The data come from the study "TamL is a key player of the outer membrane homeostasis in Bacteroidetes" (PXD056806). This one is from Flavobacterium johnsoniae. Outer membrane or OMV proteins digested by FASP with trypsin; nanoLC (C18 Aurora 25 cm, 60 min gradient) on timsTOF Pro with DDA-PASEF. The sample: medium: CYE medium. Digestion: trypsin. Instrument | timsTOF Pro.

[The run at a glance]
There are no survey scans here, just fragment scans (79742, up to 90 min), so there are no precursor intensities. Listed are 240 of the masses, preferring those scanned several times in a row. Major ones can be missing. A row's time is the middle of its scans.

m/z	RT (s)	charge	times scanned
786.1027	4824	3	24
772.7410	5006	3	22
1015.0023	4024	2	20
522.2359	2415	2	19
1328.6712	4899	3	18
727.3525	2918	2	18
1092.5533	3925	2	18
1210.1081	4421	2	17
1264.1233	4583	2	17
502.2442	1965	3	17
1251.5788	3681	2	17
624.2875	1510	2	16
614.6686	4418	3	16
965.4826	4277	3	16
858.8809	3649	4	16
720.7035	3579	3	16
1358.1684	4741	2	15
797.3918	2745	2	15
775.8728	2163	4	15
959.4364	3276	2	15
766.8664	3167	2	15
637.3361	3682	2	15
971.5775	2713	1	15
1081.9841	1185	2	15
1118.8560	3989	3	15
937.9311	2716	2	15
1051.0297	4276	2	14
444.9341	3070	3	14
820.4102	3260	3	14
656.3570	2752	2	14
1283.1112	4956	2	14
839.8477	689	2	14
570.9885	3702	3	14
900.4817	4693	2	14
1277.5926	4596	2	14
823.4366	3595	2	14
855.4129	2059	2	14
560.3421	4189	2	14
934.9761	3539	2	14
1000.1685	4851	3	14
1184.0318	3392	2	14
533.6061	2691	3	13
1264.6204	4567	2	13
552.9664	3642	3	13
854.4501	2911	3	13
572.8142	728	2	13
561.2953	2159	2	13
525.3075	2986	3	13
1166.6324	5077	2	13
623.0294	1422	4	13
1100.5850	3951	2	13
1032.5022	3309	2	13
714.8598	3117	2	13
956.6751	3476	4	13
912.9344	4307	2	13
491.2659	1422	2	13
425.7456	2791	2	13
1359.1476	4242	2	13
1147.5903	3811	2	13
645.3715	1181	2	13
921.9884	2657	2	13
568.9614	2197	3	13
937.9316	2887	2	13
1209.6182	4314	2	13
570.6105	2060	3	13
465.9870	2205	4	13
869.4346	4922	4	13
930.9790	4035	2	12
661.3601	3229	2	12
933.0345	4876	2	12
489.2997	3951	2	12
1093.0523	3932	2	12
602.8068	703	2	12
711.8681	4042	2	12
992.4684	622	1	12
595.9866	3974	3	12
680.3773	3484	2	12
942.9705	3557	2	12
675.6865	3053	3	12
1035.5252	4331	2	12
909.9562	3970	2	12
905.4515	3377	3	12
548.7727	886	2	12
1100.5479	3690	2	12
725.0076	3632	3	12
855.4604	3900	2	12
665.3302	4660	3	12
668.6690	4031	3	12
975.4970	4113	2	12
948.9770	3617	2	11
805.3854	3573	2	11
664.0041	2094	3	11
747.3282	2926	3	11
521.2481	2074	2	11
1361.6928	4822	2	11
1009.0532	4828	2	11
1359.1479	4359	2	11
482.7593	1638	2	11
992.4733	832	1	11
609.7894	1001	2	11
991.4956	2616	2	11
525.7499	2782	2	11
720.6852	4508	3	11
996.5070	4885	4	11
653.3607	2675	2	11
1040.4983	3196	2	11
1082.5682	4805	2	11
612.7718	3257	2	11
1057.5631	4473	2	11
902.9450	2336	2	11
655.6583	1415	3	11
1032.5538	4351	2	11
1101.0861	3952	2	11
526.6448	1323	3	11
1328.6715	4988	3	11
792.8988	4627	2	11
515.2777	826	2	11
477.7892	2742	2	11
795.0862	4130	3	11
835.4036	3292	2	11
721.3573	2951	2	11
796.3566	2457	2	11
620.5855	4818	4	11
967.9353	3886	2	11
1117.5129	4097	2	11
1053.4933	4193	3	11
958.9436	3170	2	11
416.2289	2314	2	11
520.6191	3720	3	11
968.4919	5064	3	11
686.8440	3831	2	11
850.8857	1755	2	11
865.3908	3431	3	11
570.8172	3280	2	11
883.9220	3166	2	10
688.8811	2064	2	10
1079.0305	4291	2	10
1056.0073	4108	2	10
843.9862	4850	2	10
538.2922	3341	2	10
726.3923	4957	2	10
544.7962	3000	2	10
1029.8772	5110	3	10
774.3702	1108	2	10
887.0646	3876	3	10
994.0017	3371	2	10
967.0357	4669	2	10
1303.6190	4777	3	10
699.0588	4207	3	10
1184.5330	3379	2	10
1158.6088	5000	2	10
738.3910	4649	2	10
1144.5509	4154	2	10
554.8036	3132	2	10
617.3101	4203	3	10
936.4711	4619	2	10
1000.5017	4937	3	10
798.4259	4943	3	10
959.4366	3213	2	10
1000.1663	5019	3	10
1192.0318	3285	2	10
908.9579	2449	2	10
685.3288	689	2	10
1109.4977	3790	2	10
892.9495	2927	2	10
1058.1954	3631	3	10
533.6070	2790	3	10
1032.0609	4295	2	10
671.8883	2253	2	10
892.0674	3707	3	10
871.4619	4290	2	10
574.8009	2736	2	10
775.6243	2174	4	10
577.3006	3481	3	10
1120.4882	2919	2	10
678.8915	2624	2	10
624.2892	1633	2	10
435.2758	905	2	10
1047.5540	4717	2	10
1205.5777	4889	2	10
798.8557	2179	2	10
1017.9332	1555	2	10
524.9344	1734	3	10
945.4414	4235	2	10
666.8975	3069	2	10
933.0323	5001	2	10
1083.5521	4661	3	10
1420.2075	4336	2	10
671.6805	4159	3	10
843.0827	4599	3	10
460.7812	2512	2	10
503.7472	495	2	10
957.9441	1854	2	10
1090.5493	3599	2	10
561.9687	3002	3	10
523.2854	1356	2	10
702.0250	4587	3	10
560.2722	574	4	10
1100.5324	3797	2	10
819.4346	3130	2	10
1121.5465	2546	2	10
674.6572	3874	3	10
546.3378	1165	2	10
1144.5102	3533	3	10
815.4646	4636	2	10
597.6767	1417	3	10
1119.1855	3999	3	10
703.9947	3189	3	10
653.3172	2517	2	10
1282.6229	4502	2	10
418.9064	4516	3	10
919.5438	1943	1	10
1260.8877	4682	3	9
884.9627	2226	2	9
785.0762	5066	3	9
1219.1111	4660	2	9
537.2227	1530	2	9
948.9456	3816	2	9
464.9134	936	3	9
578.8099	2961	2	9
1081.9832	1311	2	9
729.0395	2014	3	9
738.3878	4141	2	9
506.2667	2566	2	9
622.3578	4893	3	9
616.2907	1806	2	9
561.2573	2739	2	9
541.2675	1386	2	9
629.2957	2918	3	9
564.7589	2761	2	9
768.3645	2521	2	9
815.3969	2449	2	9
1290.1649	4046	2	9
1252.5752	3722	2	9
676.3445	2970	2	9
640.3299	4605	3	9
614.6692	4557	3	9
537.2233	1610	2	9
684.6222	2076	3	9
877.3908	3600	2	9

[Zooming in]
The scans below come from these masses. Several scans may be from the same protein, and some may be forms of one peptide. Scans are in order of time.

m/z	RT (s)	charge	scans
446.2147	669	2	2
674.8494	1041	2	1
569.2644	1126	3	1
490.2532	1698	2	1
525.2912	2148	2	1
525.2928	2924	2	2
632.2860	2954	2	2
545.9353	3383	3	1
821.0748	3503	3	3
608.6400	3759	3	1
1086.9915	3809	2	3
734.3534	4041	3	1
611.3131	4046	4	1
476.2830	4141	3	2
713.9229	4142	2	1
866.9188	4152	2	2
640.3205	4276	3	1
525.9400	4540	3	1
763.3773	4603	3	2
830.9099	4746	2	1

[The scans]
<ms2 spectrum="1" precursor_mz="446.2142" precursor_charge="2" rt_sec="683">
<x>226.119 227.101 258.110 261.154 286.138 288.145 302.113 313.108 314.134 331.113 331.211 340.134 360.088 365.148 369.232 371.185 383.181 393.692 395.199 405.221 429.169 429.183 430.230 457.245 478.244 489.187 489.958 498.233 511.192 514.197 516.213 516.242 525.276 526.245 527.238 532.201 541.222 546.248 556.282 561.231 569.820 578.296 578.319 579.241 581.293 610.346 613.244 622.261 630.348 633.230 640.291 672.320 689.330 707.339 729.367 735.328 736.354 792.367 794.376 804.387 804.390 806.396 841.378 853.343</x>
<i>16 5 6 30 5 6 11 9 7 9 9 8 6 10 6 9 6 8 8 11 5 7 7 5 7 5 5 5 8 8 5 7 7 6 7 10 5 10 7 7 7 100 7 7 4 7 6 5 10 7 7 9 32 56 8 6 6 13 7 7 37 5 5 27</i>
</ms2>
Sequence: SPEMSVNK
ID confidence: 0.99
Other contenders: nothing close
Peak identities: y5 (578.296), y6 (707.339), y7 (804.390), y6-H2O (689.330), y2 (261.154), b5 (532.201), b5-H2O (514.197), y7-H2O^2 (393.692), b3 (314.134), y4-NH3 (430.230), int. PE (227.101), a3 (286.138)

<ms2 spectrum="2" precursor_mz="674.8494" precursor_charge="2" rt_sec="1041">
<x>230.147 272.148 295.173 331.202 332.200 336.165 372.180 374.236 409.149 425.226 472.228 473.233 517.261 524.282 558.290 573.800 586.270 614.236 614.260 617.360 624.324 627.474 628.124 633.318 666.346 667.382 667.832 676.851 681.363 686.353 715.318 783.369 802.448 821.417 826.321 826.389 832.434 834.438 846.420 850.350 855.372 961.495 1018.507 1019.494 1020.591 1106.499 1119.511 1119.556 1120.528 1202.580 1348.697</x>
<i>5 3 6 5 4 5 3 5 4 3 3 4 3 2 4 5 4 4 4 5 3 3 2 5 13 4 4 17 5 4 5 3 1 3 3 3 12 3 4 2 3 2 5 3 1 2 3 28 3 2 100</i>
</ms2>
Sequence: TKTGESIEENIK
ID confidence: 0.99
Other contenders: nothing close
Peak identities: prec (1348.697), y10 (1119.556), prec-NH3^2 (666.346), y7 (832.434), b2 (230.147), y3 (374.236), y9 (1018.507), b3 (331.202), b8 (846.420), b5 (517.261), y11^2 (624.324), y8 (961.495), b11 (1202.580)

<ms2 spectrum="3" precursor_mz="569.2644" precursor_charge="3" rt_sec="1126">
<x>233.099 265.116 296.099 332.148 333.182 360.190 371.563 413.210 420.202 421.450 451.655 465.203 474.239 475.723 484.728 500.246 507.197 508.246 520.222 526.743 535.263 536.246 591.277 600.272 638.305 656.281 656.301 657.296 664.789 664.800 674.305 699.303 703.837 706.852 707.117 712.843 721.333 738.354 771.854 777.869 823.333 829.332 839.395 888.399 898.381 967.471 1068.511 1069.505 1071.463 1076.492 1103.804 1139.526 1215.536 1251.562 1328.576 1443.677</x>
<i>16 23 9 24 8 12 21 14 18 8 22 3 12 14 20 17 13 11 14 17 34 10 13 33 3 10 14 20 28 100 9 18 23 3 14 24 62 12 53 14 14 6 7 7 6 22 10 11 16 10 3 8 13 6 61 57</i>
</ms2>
Sequence: YTIEMTQTTHSHEK
ID confidence: 0.99
Other contenders: nothing close
Peak identities: y11^2 (664.800), y12^2 (721.333), y11 (1328.576), y13^2 (771.854), y10^2 (600.272), b2 (265.116), y8 (967.471), y7^2 (420.202), y4 (500.246), y8-NH3^2 (475.723), y3 (413.210), y10-H2O^2 (591.277), y6 (738.354), b3-H2O (360.190), b9 (1069.505), y11-NH3^2 (656.281), y9 (1068.511), y7 (839.395)

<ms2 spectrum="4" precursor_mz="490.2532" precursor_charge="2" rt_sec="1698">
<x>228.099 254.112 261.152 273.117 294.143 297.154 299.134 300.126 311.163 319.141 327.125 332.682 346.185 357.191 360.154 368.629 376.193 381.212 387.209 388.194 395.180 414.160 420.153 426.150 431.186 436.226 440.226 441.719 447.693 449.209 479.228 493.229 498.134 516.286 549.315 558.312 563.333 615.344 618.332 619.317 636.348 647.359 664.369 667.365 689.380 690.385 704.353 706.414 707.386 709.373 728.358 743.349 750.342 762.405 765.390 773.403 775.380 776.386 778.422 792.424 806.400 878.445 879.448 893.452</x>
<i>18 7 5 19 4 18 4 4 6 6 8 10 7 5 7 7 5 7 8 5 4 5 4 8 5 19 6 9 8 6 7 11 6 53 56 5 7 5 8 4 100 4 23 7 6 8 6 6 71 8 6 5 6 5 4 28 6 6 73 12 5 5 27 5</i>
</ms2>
Sequence: SNAASINFR
ID confidence: 0.99
Other contenders: nothing close
Peak identities: y5 (636.348), y7 (778.422), y6 (707.386), y4 (549.315), b3 (273.117), y3 (436.226), b4-NH3 (327.125), y5-H2O (618.332), y6-H2O (689.380), b5-NH3 (414.160), b5 (431.186), y5-NH3 (619.317)

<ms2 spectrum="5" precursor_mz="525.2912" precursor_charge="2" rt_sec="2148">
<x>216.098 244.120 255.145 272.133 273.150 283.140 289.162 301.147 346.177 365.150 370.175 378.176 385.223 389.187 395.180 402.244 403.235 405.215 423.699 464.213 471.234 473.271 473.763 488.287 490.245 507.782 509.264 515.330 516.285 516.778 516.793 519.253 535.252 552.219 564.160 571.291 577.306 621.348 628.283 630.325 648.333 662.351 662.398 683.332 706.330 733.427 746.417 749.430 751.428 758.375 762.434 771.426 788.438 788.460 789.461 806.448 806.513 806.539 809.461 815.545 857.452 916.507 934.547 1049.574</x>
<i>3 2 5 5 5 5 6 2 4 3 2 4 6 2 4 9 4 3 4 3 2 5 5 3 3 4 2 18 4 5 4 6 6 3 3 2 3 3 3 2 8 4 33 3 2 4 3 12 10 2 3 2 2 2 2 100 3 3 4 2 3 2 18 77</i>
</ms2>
Sequence: DKGSFLIGGR
ID confidence: 0.99
Other contenders: nothing close
Peak identities: y8 (806.448), prec (1049.574), y6 (662.398), y5 (515.330), y9 (934.547), y7 (749.430), y4 (402.244), b6 (648.333), y4-NH3 (385.223), b5 (535.252), y3 (289.162), prec-NH3^2 (516.778), b3-H2O (283.140), y3-NH3 (272.133), prec-H2O^2 (516.285), int. GSFL (405.215), b9-H2O (857.452), b4-H2O (370.175), b6-H2O (630.325), y8-H2O (788.438), b3 (301.147)

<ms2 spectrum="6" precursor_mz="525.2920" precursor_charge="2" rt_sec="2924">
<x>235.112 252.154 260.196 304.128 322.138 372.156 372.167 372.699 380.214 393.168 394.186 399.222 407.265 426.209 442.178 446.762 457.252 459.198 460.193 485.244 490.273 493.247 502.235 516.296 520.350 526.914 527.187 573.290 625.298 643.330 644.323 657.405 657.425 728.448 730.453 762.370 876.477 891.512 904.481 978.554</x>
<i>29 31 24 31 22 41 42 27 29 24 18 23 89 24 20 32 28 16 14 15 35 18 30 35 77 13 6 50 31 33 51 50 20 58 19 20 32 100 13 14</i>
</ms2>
Sequence: ASYAHLFLK
ID confidence: 0.99
Other contenders: nothing close
Peak identities: y7 (891.512), y3 (407.265), y4 (520.350), y6 (728.448), y5 (657.405), int. YAH (372.167), prec-H2O^2 (516.296), b6 (643.330), b6-H2O (625.298), b3-H2O (304.128), y2 (260.196), b3 (322.138), int. SYAH (459.198), y8 (978.554)

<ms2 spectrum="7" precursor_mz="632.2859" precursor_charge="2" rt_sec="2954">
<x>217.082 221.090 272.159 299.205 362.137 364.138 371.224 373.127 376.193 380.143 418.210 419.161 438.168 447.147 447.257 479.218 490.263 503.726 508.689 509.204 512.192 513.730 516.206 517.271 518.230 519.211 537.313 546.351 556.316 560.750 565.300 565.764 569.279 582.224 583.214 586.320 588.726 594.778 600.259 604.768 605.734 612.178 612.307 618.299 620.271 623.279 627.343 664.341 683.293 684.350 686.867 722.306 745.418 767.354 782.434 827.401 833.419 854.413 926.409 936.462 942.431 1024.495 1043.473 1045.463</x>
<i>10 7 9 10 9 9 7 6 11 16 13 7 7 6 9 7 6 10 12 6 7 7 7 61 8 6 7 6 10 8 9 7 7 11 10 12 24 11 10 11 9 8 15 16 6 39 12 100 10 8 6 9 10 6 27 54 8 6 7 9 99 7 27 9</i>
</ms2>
Sequence: GYTDYFVNER
ID confidence: 0.99
Other contenders: nothing close
Peak identities: y5 (664.341), y7 (942.431), y4 (517.271), y6 (827.401), prec-H2O^2 (623.279), y8 (1043.473), int. YTD (380.143), y3 (418.210), y9-H2O^2 (594.778), b5-H2O (582.224), int. TD (217.082), b2 (221.090), y8-NH3^2 (513.730), b4-H2O (419.161)

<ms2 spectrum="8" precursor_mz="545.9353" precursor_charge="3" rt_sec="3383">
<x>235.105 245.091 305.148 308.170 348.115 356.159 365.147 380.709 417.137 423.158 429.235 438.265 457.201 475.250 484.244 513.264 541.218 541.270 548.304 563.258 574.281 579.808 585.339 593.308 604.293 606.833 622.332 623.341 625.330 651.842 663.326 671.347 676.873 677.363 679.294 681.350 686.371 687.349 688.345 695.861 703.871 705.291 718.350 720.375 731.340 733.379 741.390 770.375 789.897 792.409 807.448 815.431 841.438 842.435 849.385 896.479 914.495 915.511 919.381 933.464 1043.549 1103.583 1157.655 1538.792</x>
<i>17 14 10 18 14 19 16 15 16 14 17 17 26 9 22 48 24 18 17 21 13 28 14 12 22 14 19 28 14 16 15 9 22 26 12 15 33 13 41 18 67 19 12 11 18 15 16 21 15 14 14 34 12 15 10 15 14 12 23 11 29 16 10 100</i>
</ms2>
Sequence: GGDYSLEVETFYKK
ID confidence: 0.99
Other contenders: nothing close
Peak identities: y11^2 (703.871), y8-H2O^2 (513.264), y6 (815.431), y8 (1043.549), y10^2 (622.332), int. SLEV (429.235), y3 (438.265), y13^2 (789.897), y7-H2O (896.479), y4 (585.339), y7 (914.495)

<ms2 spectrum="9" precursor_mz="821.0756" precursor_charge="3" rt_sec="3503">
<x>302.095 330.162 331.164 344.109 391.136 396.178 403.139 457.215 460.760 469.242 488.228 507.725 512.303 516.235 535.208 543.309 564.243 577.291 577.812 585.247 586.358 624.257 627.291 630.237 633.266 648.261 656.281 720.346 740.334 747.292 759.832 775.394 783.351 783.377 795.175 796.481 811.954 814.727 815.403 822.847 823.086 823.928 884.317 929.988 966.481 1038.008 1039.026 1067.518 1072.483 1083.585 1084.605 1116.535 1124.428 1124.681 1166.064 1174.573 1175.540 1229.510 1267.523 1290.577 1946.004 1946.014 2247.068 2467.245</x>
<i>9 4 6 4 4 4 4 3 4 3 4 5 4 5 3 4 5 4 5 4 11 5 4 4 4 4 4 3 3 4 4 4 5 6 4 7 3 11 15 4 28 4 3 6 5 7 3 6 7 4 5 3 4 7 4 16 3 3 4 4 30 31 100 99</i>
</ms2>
Sequence: ITDGESTVDESMITGEPIPVDKK
ID confidence: 0.90
Other contenders: nothing close
Peak identities: y21 (2247.068), y18 (1946.004), y22^2 (1174.573), prec-NH3^3 (815.403), y5 (586.358), y7 (796.481), y19^2 (1038.008), y17^2 (929.988), y22^3 (783.377), b5 (516.235), b6-H2O (585.247), y22-NH3^2 (1166.064), b3 (330.162), y10 (1083.585)

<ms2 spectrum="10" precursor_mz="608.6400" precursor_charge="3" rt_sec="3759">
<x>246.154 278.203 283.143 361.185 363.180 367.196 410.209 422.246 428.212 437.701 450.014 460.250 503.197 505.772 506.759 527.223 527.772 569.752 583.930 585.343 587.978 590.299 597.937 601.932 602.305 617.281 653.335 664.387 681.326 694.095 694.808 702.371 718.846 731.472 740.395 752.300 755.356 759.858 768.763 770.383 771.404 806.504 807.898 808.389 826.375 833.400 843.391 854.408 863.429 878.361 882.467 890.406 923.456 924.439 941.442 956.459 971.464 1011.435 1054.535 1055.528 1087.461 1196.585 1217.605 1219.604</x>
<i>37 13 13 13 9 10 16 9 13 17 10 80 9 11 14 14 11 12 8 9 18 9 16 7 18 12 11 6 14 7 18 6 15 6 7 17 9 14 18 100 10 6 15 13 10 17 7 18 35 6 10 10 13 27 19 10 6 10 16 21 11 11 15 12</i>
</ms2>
Sequence: VIFNHQDSIYFVDAR
ID confidence: 0.99
Other contenders: nothing close
Peak identities: y6 (770.383), y4 (460.250), y2 (246.154), b8-NH3 (924.439), b8 (941.442), b7 (854.408), b9 (1054.535), int. YFV (410.209), b10 (1217.605), y3 (361.185), b9^2 (527.772), y5-NH3 (590.299)

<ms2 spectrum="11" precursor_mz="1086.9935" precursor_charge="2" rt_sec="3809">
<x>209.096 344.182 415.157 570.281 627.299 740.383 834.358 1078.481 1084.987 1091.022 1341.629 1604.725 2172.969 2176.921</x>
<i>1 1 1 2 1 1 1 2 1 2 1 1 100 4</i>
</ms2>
Sequence: TPEEIGINDGQWYSSAYDK
ID confidence: 0.60
Other contenders: nothing close
Peak identities: prec (2172.969), b5 (570.281), prec-NH3^2 (1078.481), b6 (627.299), b7 (740.383)

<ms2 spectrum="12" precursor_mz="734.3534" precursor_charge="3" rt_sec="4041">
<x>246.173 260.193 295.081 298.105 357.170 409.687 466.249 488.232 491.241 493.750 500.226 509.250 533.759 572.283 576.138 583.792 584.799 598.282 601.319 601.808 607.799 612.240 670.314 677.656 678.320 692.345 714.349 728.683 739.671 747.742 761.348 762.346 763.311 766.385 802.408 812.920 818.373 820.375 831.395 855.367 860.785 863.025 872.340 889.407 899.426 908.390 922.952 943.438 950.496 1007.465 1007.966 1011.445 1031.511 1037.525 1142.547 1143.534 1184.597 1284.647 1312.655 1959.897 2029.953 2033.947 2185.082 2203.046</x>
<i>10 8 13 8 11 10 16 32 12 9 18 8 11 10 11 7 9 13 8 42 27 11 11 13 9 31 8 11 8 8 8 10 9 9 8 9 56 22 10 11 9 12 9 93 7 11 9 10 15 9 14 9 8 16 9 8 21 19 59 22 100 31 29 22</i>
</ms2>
Sequence: AVADELHLTSFQAGC[Carbamidomethyl]LPEDK
ID confidence: 0.99
Other contenders: nothing close
Peak identities: y8 (889.407), b12 (1312.655), y7 (818.373), y4 (488.232), b13^2 (692.345), y17 (1959.897), b11 (1184.597), y9-H2O^2 (500.226), b10 (1037.525), b9 (950.496), y18-NH3^2 iso1 (1007.966), y18^3 (677.656), prec-NH3^3 (728.683), b4 (357.170), y7^2 (409.687), y16^2 (922.952), y18-NH3^2 (1007.465), y6 (761.348), y5 (601.319), b11-H2O^2 (583.792)

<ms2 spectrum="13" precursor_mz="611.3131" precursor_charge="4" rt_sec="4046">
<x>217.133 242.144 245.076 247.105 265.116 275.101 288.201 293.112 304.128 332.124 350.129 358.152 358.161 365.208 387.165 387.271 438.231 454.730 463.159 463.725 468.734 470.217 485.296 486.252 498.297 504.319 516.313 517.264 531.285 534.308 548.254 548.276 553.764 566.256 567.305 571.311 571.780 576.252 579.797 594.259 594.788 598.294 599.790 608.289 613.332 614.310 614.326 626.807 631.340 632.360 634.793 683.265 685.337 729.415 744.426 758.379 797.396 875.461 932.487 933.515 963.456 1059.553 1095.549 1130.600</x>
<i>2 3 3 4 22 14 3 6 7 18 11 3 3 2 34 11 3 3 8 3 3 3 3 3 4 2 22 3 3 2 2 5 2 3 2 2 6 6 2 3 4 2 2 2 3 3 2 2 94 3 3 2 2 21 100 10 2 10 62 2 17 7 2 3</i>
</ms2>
Against scan 12, the neutral mass is about 241.18 Da heavier. Shifted by that mass: that scan's y4 to 729.415 (y6 here), y7 to 1059.553 (y9 here), y8 to 1130.600 (y10 here).
Sequence: AVADELHLTSFQAGC[Carbamidomethyl]LPEDKLK
ID confidence: 0.60
Other contenders: nothing close
Peak identities: b9-H2O (932.487), y6 (729.415), y9 (1059.553), y5 (632.360), y10 (1130.600), y6^2 (365.208), y14^2 (797.396)

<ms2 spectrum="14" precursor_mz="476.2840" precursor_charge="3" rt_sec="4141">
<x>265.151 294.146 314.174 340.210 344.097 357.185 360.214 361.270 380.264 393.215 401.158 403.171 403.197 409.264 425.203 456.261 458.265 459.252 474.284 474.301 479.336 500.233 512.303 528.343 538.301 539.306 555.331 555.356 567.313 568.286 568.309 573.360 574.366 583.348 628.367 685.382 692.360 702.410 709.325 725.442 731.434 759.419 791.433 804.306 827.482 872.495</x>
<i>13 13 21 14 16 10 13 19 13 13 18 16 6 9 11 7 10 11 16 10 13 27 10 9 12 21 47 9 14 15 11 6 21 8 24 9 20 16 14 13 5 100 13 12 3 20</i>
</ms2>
Sequence: KMPVVLGEVDVLK
ID confidence: 0.99
Other contenders: nothing close
Peak identities: y7 (759.419), b5 (555.331), y8 (872.495), y4 (474.284), y6 (702.410), b7 (725.442), b5-NH3 (538.301), y6-NH3 (685.382), y5-H2O (555.356), b4 (456.261), y5 (573.360)

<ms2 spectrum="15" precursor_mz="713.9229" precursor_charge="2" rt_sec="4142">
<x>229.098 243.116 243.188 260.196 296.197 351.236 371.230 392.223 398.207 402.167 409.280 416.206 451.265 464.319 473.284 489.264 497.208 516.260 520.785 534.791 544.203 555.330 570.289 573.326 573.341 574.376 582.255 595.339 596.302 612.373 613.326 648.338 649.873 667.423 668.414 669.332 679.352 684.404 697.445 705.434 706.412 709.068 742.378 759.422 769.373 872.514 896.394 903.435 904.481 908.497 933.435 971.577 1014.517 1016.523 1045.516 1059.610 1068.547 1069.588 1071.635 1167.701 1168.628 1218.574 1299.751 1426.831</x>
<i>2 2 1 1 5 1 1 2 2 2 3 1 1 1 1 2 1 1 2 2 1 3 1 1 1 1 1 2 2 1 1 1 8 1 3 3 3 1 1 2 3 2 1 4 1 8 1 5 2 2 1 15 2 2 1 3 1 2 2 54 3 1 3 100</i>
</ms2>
Same neutral mass as scan 14, in a different charge state and at about the same time. Recurring here: that scan's b5, y7 and y8.
Sequence: KMPVVLGEVDVLK
ID confidence: 0.99
Other contenders: nothing close
Peak identities: prec (1426.831), y11 (1167.701), y9 (971.577), y12^2 (649.873), y8 (872.514), int. PVV (296.197), y7 (759.422), int. PVVL (409.280), b5 (555.330), b6 (668.414), b2-NH3 (243.116), b10^2 (534.791), y2 (260.196)

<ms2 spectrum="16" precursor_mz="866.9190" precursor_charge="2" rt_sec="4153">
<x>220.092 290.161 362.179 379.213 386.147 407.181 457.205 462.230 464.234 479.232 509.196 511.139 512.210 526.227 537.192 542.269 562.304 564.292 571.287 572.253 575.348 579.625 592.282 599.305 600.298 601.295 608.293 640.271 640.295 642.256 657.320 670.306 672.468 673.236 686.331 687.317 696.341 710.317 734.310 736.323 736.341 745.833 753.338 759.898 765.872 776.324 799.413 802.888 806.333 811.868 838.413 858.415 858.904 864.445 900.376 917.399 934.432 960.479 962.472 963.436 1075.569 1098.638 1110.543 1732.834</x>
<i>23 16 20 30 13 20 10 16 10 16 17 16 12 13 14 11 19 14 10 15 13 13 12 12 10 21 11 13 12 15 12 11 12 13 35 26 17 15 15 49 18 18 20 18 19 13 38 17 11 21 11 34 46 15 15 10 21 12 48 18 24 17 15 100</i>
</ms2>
Sequence: LNDNNSLYLSGYFGR
ID confidence: 0.99
Other contenders: nothing close
Peak identities: prec (1732.834), y8 (962.472), y7 (799.413), y6 (686.331), prec-NH3^2 (858.415), y3 (379.213), y12-NH3^2 (687.317), y9 (1075.569), b8 (934.432), y3-NH3 (362.179), b7-H2O (753.338), b6-H2O (640.271), y5 (599.305), y4 (542.269), b4 (457.205), b8-NH3 (917.399)

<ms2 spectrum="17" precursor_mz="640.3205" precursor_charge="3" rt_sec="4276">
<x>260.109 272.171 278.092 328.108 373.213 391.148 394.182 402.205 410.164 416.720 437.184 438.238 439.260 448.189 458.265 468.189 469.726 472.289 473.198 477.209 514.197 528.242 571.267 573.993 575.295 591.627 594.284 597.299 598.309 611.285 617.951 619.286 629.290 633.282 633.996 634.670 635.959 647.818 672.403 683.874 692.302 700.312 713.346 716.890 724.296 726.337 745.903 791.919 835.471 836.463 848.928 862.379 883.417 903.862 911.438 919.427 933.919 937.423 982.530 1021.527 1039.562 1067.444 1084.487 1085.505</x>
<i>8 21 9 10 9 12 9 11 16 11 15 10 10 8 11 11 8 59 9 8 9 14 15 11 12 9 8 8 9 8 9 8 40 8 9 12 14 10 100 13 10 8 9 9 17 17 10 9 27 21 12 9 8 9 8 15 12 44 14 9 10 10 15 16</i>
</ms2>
Sequence: IGTTTNEYGFYSITVPR
ID confidence: 0.90
Other contenders: nothing close
Peak identities: y6 (672.403), y4 (472.289), b9 (937.423), y7 (835.471), y2 (272.171), b9-H2O (919.427), b6-NH3 (571.267), b10 (1084.487), y8 (982.530), y9 (1039.562), b4 (373.213), y9-H2O (1021.527), b8-H2O (862.379), b7-NH3 (700.312)

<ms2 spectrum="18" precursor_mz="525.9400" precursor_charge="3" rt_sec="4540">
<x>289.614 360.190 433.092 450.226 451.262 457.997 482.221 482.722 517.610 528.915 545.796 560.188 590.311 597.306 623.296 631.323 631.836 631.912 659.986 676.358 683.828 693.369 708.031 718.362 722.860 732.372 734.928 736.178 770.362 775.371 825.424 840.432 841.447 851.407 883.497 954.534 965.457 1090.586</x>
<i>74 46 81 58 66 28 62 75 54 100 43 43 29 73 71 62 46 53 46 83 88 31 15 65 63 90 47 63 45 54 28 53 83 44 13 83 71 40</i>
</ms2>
Sequence: LDAWHIFNAGYLR
ID confidence: 0.90
Other contenders: nothing close
Peak identities: b5 (623.296), y3 (451.262), b6-H2O (718.362), y12-H2O^2 (722.860), y7 (840.432), y9^2 (545.796), y9 (1090.586), y6 (693.369)

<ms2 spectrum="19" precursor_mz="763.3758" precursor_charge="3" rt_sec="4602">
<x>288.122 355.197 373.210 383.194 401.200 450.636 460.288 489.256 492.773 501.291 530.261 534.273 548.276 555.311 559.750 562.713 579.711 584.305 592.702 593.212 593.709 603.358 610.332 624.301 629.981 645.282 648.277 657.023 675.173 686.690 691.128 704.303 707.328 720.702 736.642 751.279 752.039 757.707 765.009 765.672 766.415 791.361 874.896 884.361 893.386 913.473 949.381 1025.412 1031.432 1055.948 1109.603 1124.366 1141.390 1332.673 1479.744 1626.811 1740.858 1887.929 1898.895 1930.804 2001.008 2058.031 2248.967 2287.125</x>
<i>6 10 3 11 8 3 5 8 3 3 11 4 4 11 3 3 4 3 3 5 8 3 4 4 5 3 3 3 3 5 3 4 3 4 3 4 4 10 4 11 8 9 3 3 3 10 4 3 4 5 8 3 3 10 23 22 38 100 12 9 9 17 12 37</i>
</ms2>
Sequence: ETGIFNFFDDTQKGDIIATR
ID confidence: 0.99
Other contenders: nothing close
Peak identities: y16 (1887.929), y15 (1740.858), y13 (1479.744), y14 (1626.811), y18 (2058.031), b5-H2O (530.261), b4-H2O (383.194), y12 (1332.673), prec-NH3^3 (757.707), y17 (2001.008), b4 (401.200), b3 (288.122), y4 (460.288), b5 (548.276), y9-NH3^2 (492.773), b6-NH3 (645.282), y9^2 (501.291), y7^2 (373.210)

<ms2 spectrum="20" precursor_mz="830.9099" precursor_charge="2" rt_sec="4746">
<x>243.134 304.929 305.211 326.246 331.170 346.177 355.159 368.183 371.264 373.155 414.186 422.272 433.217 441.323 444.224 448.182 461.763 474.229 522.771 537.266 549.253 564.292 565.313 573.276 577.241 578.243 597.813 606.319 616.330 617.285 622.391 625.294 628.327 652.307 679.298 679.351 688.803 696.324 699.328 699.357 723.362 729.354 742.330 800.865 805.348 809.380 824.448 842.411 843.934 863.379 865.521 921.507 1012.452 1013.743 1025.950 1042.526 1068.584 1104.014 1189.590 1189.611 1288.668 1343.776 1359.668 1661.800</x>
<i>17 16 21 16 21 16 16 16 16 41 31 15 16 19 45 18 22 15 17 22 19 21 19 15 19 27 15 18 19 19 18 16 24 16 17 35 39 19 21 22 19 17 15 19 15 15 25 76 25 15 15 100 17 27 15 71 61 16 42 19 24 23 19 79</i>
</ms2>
Sequence: GEWVFSIYNLYNR
ID confidence: 0.99
Other contenders: nothing close
Peak identities: y6 (842.411), y8 (1042.526), y9 (1189.590), b3 (373.155), y5 (679.351), y10 (1288.668), y4 (565.313), y11-NH3^2 (729.354)

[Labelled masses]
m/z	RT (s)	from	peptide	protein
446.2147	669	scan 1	SPEMSVNK	isocitrate dehydrogenase (NADP(+)) (A5FHV3)
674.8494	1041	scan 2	TKTGESIEENIK	Peptidase family U32 (A5FJ37)
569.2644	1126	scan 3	YTIEMTQTTHSHEK	Heavy metal translocating P-type ATPase (A5FFC0)
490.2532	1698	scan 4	SNAASINFR	isocitrate dehydrogenase (NADP(+)) (A5FHV3)
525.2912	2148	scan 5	DKGSFLIGGR	isocitrate dehydrogenase (NADP(+)) (A5FHV3)
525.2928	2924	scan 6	ASYAHLFLK	isocitrate dehydrogenase (NADP(+)) (A5FHV3)
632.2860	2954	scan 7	GYTDYFVNER	Peptidase family U32 (A5FJ37)
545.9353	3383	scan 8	GGDYSLEVETFYKK	isocitrate dehydrogenase (NADP(+)) (A5FHV3)
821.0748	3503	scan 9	ITDGESTVDESMITGEPIPVDKK	Heavy metal translocating P-type ATPase (A5FFC0)
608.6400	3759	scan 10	VIFNHQDSIYFVDAR	Tetratricopeptide repeat-containing protein (A0A1M5R707)
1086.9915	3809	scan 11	TPEEIGINDGQWYSSAYDK (uncertain)	isocitrate dehydrogenase (NADP(+)) (A5FHV3), if the peptide is right
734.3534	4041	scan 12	AVADELHLTSFQAGC[Carbamidomethyl]LPEDK	Heavy metal translocating P-type ATPase (A5FFC0)
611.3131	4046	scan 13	AVADELHLTSFQAGC[Carbamidomethyl]LPEDKLK (uncertain)	Heavy metal translocating P-type ATPase (A5FFC0), if the peptide is right
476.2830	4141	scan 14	KMPVVLGEVDVLK	isocitrate dehydrogenase (NADP(+)) (A5FHV3)
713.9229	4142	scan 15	KMPVVLGEVDVLK	isocitrate dehydrogenase (NADP(+)) (A5FHV3)
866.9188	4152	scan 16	LNDNNSLYLSGYFGR	isocitrate dehydrogenase (NADP(+)) (A5FHV3)
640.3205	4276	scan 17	IGTTTNEYGFYSITVPR	isocitrate dehydrogenase (NADP(+)) (A5FHV3)
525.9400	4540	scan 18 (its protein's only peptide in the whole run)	LDAWHIFNAGYLR	Sulfotransferase family protein (A0A1M5JLA6) (rests on one peptide)
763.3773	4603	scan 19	ETGIFNFFDDTQKGDIIATR	Antitoxin component YwqK of the YwqJK toxin-antitoxin module (A0A1M5NUL5)
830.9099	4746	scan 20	GEWVFSIYNLYNR	isocitrate dehydrogenase (NADP(+)) (A5FHV3)

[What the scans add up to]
- Scans 1, 4, 5, 6, 8, 14, 15, 16, 17 and 20: 9 peptides of isocitrate dehydrogenase (NADP(+)) (Fjoh_2180, A5FHV3). These scans cover residues 52-68, 122-129, 137-149, 260-278, 301-315, 571-584 and 744-765 of its 793 residues. Scan 11 may belong here too.
- Scans 2 and 7: 2 peptides of Peptidase family U32 (Fjoh_1744, A5FJ37). These scans cover residues 292-301 and 437-448 of its 622 residues.
- Scans 3, 9 and 12: 3 peptides of Heavy metal translocating P-type ATPase (Fjoh_3074, A5FFC0). These scans cover residues 63-76, 372-394 and 695-714 of its 845 residues. Scan 13 may belong here too.